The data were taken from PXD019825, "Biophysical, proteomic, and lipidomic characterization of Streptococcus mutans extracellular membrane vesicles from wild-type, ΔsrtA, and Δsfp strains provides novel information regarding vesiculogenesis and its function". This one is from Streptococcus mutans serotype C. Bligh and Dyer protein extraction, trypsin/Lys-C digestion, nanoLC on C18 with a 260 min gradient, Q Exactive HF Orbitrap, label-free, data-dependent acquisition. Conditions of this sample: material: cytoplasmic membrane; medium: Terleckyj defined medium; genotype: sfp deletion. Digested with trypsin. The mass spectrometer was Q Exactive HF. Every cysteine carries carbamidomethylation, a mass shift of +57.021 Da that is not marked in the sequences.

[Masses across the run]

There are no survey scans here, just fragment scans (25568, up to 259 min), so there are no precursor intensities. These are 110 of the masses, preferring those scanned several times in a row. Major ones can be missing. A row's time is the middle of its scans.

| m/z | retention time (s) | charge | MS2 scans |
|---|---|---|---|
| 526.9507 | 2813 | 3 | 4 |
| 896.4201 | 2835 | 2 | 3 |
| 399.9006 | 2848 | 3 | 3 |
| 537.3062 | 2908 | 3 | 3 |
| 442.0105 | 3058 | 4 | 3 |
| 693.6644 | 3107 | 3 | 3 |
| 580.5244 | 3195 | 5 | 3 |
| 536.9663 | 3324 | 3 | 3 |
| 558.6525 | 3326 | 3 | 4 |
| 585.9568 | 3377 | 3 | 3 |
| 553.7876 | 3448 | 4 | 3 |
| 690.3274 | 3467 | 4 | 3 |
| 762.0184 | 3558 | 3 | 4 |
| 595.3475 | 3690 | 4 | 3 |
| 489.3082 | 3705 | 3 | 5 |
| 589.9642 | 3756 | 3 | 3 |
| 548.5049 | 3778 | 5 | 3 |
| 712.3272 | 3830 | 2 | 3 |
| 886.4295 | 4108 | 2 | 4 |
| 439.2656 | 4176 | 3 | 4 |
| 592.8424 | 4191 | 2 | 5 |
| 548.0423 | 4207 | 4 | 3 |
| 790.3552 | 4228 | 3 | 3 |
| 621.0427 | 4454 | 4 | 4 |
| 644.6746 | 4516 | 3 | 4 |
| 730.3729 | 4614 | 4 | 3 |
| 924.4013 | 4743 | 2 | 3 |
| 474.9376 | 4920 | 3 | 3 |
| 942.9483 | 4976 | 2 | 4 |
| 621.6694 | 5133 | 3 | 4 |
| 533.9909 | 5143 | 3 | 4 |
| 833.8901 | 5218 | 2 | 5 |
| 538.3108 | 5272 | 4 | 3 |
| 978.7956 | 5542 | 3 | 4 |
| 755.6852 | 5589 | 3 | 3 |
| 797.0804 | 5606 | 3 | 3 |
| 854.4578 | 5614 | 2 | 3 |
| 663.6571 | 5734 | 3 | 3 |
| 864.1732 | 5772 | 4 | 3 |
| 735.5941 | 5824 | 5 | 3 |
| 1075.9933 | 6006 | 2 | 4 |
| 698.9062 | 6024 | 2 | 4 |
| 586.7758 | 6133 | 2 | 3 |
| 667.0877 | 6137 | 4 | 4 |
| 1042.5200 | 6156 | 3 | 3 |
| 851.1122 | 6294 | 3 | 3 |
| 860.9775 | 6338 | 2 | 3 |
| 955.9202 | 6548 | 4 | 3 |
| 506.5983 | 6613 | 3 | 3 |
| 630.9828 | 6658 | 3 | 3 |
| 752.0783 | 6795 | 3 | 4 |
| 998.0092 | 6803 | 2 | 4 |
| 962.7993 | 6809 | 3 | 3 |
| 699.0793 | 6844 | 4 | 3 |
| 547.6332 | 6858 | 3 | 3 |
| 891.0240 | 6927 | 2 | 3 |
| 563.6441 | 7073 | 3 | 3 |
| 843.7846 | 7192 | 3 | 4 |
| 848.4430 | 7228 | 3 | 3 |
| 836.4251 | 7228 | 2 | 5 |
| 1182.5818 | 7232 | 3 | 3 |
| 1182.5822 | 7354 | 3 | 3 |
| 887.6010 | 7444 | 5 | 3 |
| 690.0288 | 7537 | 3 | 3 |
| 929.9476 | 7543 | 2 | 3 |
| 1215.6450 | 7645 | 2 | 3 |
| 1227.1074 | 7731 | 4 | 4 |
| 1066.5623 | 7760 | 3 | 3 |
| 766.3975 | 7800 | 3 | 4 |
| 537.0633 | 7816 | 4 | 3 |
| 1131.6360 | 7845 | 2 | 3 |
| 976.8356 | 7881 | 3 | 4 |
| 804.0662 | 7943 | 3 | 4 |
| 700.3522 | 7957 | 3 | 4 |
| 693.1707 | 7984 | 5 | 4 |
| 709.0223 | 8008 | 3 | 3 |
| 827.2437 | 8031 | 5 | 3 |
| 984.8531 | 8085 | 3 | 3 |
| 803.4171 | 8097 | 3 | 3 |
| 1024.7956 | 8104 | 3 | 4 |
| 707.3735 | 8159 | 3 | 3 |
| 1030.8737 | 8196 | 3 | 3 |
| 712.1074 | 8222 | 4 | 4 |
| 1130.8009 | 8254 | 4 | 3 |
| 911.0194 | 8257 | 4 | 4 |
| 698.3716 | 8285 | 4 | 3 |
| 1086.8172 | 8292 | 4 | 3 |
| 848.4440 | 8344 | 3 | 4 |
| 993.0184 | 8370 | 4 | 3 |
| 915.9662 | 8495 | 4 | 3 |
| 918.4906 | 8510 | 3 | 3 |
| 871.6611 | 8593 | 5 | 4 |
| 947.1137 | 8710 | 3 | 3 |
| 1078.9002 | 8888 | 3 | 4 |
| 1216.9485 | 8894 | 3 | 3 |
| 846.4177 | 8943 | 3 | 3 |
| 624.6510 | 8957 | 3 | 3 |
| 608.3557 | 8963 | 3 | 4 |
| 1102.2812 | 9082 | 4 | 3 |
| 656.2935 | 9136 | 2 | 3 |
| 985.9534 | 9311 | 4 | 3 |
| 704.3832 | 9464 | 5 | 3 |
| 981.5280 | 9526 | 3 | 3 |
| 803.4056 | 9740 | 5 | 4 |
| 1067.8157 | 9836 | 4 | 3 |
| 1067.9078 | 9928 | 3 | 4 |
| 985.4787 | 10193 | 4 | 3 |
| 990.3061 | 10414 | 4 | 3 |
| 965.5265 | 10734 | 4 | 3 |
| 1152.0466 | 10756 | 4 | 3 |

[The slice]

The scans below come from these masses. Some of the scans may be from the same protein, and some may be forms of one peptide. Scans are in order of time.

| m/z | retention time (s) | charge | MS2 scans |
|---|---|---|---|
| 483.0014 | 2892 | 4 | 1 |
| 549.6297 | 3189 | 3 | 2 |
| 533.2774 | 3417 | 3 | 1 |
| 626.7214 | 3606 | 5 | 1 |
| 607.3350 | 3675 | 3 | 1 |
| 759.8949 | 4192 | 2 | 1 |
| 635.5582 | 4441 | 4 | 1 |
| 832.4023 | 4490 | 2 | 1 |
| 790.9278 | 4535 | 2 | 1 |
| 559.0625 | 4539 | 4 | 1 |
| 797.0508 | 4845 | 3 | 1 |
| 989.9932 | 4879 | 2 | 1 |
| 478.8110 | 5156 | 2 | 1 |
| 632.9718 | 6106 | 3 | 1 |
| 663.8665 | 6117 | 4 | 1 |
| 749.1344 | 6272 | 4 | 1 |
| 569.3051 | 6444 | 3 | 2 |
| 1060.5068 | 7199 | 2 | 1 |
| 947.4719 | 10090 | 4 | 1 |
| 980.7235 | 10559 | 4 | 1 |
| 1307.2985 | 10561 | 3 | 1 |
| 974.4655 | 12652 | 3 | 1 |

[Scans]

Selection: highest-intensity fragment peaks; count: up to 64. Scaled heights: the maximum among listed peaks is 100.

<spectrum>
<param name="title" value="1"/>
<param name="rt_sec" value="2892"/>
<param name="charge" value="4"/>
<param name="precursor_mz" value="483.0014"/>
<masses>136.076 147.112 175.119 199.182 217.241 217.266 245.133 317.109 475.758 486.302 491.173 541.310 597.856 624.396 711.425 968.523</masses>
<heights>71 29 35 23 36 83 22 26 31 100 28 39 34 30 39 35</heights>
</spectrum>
Proposed peptide: SSSNDIMLLEQSHALKR
Confidence in the match: very likely
Ion assignments:
y1 175.119
y5 624.396
y6 711.425
y8 968.523
y9^2 541.310
y10^2 597.856
b5 491.173
y8-H2O^2 475.758
int IM 245.133
int SND 317.109

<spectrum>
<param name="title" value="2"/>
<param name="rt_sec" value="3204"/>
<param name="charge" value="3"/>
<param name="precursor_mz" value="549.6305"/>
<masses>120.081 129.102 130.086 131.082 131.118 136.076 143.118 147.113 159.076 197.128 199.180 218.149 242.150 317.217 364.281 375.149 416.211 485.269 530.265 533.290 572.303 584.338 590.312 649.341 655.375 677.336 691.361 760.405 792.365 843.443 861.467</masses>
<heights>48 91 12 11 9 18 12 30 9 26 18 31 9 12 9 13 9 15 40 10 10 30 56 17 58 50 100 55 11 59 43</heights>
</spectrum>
Proposed peptide: KADIGVAMGITGTDVAK
Confidence in the match: near certain
Ion assignments:
y1 147.113
y2 218.149
y3 317.217
y5 533.290
y6 590.312
y7 691.361
y9 861.467
b5 485.269
b6 584.338
b7 655.375
b9 843.443
y1-H2O 129.102
y1-NH3 130.086
y6-H2O 572.303
int TG-CO 131.082
int TG 159.076
int TGTD 375.149

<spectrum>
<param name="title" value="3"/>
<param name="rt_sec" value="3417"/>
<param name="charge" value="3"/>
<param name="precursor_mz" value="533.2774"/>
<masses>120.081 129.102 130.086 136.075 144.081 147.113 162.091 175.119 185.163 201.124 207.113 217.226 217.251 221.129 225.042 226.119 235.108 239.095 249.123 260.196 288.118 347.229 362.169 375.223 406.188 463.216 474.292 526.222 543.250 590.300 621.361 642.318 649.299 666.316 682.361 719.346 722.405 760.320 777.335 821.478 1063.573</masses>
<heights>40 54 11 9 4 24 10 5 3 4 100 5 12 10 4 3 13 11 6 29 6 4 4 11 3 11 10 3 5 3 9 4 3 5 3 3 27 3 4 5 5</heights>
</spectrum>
Proposed peptide: SFGDKNQVTFVDIK
Confidence in the match: near certain
Ion assignments:
y1 147.113
y2 260.196
y3 375.223
y4 474.292
y5 621.361
y6 722.405
y7 821.478
y9 1063.573
y12^2 682.361
b2 235.108
b6 649.299
y1-H2O 129.102
y1-NH3 130.086
b7-NH3 760.320
a2 207.113
int VT 201.124
int TF-CO 221.129
int TF 249.123
int FVD 362.169
int TFVD 463.216
immonium F 120.081

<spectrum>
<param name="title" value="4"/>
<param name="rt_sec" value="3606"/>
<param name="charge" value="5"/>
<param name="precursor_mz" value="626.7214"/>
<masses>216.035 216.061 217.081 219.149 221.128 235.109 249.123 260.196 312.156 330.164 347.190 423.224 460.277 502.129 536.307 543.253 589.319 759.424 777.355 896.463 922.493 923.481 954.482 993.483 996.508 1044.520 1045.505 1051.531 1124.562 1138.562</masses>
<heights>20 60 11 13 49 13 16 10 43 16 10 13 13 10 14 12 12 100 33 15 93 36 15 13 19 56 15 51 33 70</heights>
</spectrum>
Proposed peptide: SFGDKNQVTFVDIKHQQIGGEQHIFEK
Confidence in the match: toss-up
Ion assignments:
y3 423.224
y4 536.307
y9 1044.520
y15^2 896.463
b2 235.109
b7 777.355

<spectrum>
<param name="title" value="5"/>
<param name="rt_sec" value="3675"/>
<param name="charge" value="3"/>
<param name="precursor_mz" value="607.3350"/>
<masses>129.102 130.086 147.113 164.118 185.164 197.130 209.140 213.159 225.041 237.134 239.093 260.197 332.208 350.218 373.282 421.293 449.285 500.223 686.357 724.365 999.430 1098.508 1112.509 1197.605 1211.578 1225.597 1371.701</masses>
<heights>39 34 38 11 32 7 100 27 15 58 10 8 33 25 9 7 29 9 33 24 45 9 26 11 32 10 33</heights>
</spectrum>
Proposed peptide: HVLVPGLTDRDEDLIK
Confidence in the match: very likely
Ion assignments:
y1 147.113
y2 260.197
y3 373.282
y12 1371.701
y12^2 686.357
b2 237.134
b3 350.218
b4 449.285
b13^2 724.365
y1-H2O 129.102
y1-NH3 130.086
b3-H2O 332.208
a2 209.140
a4 421.293
int VL-CO 185.164
int VP 197.130
int VL 213.159

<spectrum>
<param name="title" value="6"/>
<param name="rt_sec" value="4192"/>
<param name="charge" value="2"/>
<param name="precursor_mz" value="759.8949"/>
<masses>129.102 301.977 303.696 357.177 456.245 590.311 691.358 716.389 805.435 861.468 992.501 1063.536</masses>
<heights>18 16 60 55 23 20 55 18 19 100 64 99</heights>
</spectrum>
Relative to scan 2, this peptide measures about 128.09 Da lighter. Recurring here: scan 2's y6, y7 and y9. Moved by the same mass: scan 2's b5 to 357.177 (b4 here), b6 to 456.245 (b5 here).
Proposed peptide: ADIGVAMGITGTDVAK
Confidence in the match: very likely
Ion assignments:
y6 590.311
y7 691.358
y9 861.468
y10 992.501
y11 1063.536
b4 357.177
b5 456.245
y1-H2O 129.102

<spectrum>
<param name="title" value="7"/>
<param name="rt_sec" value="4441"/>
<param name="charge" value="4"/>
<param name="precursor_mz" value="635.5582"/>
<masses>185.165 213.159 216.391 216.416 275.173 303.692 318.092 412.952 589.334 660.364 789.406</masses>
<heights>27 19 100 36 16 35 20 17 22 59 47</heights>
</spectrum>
Proposed peptide: LVSDDVYEAAQTSSNGLEASQVQK
Confidence in the match: toss-up
Ion assignments:
y2 275.173
y5 589.334
y6 660.364
y7 789.406
b2 213.159
a2 185.165
int SDD 318.092

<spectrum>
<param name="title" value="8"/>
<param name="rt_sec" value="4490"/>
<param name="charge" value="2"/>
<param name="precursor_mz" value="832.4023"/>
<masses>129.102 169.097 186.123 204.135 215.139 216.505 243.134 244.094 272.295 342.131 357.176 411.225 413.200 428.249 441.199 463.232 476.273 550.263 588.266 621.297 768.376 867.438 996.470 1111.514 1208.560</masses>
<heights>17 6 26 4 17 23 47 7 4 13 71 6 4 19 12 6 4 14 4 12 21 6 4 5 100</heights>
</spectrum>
Proposed peptide: LENVPDEVFASGAMGK
Confidence in the match: near certain
Ion assignments:
y2 204.135
y5 463.232
y6 550.263
y7 621.297
y8 768.376
y9 867.438
y10 996.470
y11 1111.514
y12 1208.560
b2 243.134
b3 357.176
y1-H2O 129.102
y2-H2O 186.123
a2 215.139
int EN 244.094
int PDE 342.131
int VPDE 441.199
int PDEVF 588.266

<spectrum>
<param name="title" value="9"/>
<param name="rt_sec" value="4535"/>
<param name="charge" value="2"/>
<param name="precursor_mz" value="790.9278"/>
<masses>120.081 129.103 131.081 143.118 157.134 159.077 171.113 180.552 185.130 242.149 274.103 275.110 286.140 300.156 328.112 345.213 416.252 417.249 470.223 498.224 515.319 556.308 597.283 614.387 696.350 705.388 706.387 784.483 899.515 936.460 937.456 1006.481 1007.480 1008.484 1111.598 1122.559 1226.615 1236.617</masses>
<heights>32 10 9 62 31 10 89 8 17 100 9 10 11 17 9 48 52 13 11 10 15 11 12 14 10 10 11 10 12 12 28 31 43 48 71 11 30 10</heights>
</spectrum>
Proposed peptide: GIAIDPDDGIVVAPTK
Confidence in the match: near certain
Ion assignments:
y3 345.213
y4 416.252
y5 515.319
y6 614.387
y8 784.483
y9 899.515
y11 1111.598
y11^2 556.308
y12 1226.615
b2 171.113
b3 242.149
y1-H2O 129.103
a2 143.118
int IA-CO 157.134
int IA 185.130
int DGI 286.140
int AID 300.156
int DPD 328.112

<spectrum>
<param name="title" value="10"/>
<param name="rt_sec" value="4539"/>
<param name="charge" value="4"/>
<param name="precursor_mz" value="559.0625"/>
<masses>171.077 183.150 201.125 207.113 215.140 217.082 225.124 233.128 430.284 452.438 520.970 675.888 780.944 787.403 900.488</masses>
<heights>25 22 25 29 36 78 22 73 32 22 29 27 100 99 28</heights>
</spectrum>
Proposed peptide: ELGIPYPLEGVKPPTPDRVR
Confidence in the match: toss-up
Ion assignments:
y3 430.284
y12^2 675.888
y14^2 780.944
y14^3 520.970
b2-H2O 225.124
a2 215.140

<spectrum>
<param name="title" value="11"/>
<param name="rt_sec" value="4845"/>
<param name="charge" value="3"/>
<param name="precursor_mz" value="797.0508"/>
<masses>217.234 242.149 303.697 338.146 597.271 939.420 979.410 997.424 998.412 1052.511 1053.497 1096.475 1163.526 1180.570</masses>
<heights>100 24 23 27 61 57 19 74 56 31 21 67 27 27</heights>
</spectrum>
Proposed peptide: EHAISTQDDVIQIDNISMMTK
Confidence in the match: very likely
Ion assignments:
y5 597.271
y8 939.420
y9 1052.511
y10 1180.570
b3 338.146
b9 997.424
b10 1096.475
y10-NH3 1163.526
y19-NH3^2 1053.497
b9-H2O 979.410
int IQ 242.149

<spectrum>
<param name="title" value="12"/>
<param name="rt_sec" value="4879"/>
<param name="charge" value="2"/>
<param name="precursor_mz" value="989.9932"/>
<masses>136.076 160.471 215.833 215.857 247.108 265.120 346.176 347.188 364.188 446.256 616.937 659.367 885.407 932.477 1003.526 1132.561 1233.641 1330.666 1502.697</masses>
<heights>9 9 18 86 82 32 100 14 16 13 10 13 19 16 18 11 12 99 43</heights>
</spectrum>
Proposed peptide: YTVLGDPTEACLNVVAEK
Confidence in the match: near certain
Ion assignments:
y3 347.188
y4 446.256
y6 659.367
y8 932.477
y9 1003.526
y10 1132.561
y12 1330.666
y14 1502.697
b2 265.120
b3 364.188
b2-H2O 247.108
b3-H2O 346.176
immonium Y 136.076

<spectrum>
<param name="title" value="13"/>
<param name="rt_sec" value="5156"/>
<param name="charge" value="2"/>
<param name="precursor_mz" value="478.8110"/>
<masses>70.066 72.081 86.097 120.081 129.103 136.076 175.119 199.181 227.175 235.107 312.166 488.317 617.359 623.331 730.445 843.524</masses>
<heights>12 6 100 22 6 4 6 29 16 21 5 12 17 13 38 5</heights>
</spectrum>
Proposed peptide: ILLESLLR
Confidence in the match: near certain
Ion assignments:
y1 175.119
y4 488.317
y5 617.359
y6 730.445
y7 843.524
b2 227.175
a2 199.181
immonium L/I 86.097

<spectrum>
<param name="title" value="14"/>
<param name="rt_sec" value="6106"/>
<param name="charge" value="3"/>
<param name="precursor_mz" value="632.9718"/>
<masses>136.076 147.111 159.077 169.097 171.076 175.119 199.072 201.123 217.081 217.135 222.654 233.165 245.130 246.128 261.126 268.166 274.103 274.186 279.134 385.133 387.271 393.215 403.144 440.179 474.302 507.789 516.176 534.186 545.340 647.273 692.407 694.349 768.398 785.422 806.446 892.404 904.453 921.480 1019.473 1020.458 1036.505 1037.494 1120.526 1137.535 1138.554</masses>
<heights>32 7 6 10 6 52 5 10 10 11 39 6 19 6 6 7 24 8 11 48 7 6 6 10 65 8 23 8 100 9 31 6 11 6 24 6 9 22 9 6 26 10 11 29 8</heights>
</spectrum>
Proposed peptide: ESADMILTDDNFASIVR
Confidence in the match: near certain
Ion assignments:
y1 175.119
y2 274.186
y3 387.271
y4 474.302
y5 545.340
y6 692.407
y7 806.446
y8 921.480
y9 1036.505
b2 217.081
b4 403.144
b5 534.186
b6 647.273
y8-NH3 904.453
y9-NH3 1019.473
y10-NH3 1120.526
b2-H2O 199.072
b4-H2O 385.133
b5-H2O 516.176
int SA 159.077
int SI 201.123
int MI-CO 217.135
int MI 245.130
int SAD 274.103

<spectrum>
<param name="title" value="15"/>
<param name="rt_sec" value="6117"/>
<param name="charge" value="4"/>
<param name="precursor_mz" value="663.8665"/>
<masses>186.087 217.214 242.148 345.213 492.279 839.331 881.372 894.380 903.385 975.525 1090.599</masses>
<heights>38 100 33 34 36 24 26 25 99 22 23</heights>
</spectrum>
Proposed peptide: GIAIDPDDGIVVAPTKGEVTLVFPTK
Confidence in the match: toss-up
Ion assignments:
y3 345.213
y4 492.279
y10 1090.599
b3 242.148

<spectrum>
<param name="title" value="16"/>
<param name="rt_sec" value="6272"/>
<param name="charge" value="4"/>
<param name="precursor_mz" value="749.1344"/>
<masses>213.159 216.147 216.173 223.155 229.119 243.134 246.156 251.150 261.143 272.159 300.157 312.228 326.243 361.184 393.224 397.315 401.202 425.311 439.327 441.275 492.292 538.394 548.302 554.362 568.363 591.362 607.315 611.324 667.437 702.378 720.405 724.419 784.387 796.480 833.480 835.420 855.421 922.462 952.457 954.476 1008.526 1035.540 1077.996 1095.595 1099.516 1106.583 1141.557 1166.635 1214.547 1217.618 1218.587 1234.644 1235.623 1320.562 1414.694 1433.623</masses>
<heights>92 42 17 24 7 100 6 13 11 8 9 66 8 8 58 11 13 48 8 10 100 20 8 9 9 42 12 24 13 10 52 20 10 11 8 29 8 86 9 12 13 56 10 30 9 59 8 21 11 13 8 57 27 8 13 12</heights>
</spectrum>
Proposed peptide: VVTGLELKDMSDDDLKQALSDEVVFAR
Confidence in the match: very likely
Ion assignments:
y2 246.156
y3 393.224
y4 492.292
y5 591.362
y6 720.405
y8 922.462
y9 1035.540
y10 1106.583
y11 1234.644
y17^2 954.476
y20^2 1141.557
y11-NH3 1217.618
int DL 229.119
int LE 243.134
int TGL 272.159
int GLE 300.157
int TGLE 401.202

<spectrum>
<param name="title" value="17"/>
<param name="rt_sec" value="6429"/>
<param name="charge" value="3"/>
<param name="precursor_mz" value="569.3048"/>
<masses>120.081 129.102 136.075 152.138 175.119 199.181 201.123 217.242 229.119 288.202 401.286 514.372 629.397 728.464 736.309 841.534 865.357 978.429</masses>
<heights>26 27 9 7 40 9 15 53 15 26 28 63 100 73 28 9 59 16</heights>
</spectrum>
Proposed peptide: KYEDAEEIVDLLIR
Confidence in the match: near certain
Ion assignments:
y1 175.119
y2 288.202
y3 401.286
y4 514.372
y5 629.397
y6 728.464
y7 841.534
b6 736.309
b7 865.357
b8 978.429
int DL-CO 201.123
int DL 229.119
immonium Y 136.075

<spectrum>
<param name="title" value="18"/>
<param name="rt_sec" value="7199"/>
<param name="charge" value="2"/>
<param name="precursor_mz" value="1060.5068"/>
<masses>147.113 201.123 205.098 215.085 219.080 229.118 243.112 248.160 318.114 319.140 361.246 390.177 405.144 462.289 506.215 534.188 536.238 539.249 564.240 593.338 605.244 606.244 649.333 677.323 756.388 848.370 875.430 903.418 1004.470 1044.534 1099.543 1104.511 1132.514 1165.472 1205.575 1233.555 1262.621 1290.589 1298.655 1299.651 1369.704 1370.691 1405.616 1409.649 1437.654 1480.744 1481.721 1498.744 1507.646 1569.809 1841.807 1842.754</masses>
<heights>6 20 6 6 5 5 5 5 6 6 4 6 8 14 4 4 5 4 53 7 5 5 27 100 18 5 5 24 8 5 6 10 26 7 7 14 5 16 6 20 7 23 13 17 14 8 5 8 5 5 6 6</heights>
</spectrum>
Proposed peptide: MTFGNAQASLN[+0.9840]DIYMTLTK
Confidence in the match: very likely
Ion assignments:
y1 147.113
y2 248.160
y3 361.246
y4 462.289
y5 593.338
y6 756.388
y9 1099.543
y11 1299.651
y12 1370.691
y13 1498.744
y14 1569.809
y12-NH3^2 677.323
y13-H2O 1480.744
y13-NH3 1481.721
b2-H2O 215.085
b6-NH3 605.244
b10-NH3 1004.470
a2 205.098
int SL 201.123
int LN[+0.9840] 229.118
int FGN 319.140
int FGNA 390.177

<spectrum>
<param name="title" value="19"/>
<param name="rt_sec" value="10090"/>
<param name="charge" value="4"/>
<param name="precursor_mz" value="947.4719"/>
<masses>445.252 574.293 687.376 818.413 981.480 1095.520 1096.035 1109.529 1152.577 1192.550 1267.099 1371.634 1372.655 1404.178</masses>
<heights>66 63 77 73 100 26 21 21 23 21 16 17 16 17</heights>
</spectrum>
Proposed peptide: KYEDAEEIVDLLIRNECVLIDFQYMLEAQAR
Confidence in the match: very likely
Ion assignments:
y4 445.252
y5 574.293
y6 687.376
y7 818.413
y8 981.480
y9 1109.529
y11 1371.634
b10 1192.550
b18^2 1095.520

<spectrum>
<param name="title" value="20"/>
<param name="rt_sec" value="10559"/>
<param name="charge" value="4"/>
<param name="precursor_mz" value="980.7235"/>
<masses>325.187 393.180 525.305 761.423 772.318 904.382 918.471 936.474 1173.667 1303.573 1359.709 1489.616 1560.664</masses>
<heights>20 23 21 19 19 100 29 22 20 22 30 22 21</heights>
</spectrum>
Proposed peptide: VGASMYLLTPINVIVDAEEMTLAANGQDVSFNYDMK
Confidence in the match: toss-up
Ion assignments:
y3 393.180
y7 904.382
y11 1303.573
b9 936.474
b13 1359.709
b9-H2O 918.471
int PIN 325.187

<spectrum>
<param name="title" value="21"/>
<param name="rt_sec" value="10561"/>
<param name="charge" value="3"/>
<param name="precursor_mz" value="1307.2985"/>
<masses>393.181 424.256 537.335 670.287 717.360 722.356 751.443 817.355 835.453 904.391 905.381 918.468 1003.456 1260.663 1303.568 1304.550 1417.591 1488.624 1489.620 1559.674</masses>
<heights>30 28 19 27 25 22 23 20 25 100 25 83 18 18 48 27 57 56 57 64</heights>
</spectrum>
Proposed peptide: VGASMYLLTPINVIVDAEEMTLAANGQDVSFNYDMK
Confidence in the match: very likely
Ion assignments:
y3 393.181
y5 670.287
y6 817.355
y7 904.391
y8 1003.456
y11 1303.568
y12 1417.591
y13 1488.624
y14 1559.674
b7 722.356
b8 835.453
b12 1260.663
b9-H2O 918.468
int PINV 424.256
y13+i 1489.620

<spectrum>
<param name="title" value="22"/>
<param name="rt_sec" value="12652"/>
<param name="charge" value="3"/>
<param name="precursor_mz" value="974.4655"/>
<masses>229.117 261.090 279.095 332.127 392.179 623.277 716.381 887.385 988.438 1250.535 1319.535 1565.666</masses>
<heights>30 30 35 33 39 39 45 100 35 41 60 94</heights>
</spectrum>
Proposed peptide: DVAAHETYTFDSIDLIAMEIYDLLY
Confidence in the match: toss-up
Ion assignments:
b6 623.277
b8 887.385
b9 988.438
b11 1250.535
b14 1565.666
b12-H2O 1319.535
int ID 229.117
int ME 261.090
int YD 279.095
int AME 332.127
int IYD 392.179

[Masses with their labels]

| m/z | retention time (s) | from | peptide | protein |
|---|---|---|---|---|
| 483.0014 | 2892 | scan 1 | SSSNDIMLLEQSHALKR | clpC |
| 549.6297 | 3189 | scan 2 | KADIGVAMGITGTDVAK | Cation-transporting P-type ATPase (A0AAX1K2Q8) |
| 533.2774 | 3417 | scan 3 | SFGDKNQVTFVDIK | DUF3137 domain-containing protein (A0AAX1K1G5) |
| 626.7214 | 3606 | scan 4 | SFGDKNQVTFVDIKHQQIGGEQHIFEK (uncertain) | DUF3137 domain-containing protein (A0AAX1K1G5), if the peptide is right |
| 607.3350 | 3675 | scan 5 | HVLVPGLTDRDEDLIK | act |
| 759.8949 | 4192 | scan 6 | ADIGVAMGITGTDVAK | Cation-transporting P-type ATPase (A0AAX1K2Q8) |
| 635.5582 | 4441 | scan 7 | LVSDDVYEAAQTSSNGLEASQVQK (uncertain) | Cation-transporting P-type ATPase (A0AAX1K2Q8), if the peptide is right |
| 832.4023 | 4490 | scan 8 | LENVPDEVFASGAMGK | bglP |
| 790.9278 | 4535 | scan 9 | GIAIDPDDGIVVAPTK | bglP |
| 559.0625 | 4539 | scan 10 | ELGIPYPLEGVKPPTPDRVR (uncertain) | act, if the peptide is right |
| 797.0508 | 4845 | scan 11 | EHAISTQDDVIQIDNISMMTK | DUF3137 domain-containing protein (A0AAX1K1G5) |
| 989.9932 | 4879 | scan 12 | YTVLGDPTEACLNVVAEK | Cation-transporting P-type ATPase (A0AAX1K2Q8) |
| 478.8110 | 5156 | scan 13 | ILLESLLR | acn |
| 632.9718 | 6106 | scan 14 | ESADMILTDDNFASIVR | Cation-transporting P-type ATPase (A0AAX1K2Q8) |
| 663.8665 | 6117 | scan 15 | GIAIDPDDGIVVAPTKGEVTLVFPTK (uncertain) | bglP, if the peptide is right |
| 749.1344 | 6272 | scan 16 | VVTGLELKDMSDDDLKQALSDEVVFAR | Cation-transporting P-type ATPase (A0AAX1K2Q8) |
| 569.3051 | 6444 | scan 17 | KYEDAEEIVDLLIR | sepF |
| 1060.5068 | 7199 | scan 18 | MTFGNAQASLN[+0.9840]DIYMTLTK | ABC transporter ATP-binding protein (A0AAX1K0Q1) |
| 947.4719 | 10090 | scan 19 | KYEDAEEIVDLLIRNECVLIDFQYMLEAQAR | sepF |
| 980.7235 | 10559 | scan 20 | VGASMYLLTPINVIVDAEEMTLAANGQDVSFNYDMK (uncertain) | sepF, if the peptide is right |
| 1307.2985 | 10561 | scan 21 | VGASMYLLTPINVIVDAEEMTLAANGQDVSFNYDMK | sepF |
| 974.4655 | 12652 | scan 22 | DVAAHETYTFDSIDLIAMEIYDLLY (uncertain) | DUF1797 family protein (Q8DVC8), if the peptide is right |

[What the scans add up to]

- Scans 2, 6, 12, 14 and 16: 5 peptides of Cation-transporting P-type ATPase (IGS65_000915, A0AAX1K2Q8). These scans cover residues 410-427, 606-632 and 667-700 of its 930 residues. Scan 7 may belong here too.
- Scans 3 and 11: 2 peptides of DUF3137 domain-containing protein (IGS65_007945, A0AAX1K1G5). These scans cover residues 26-46 and 135-148 of its 291 residues. Scan 4 may belong here too.
- Scans 8 and 9: 2 peptides of PTS system sucrose-specific EIIBCA component (bglP, Q8DUF2). These scans cover residues 509-540 of its 644 residues. Scan 15 may belong here too.
- Scans 17, 19 and 21: 3 peptides of Cell division protein SepF (sepF, Q8DVD7). These scans cover residues 104-134 and 154-189 of its 191 residues. Scan 20 may belong here too.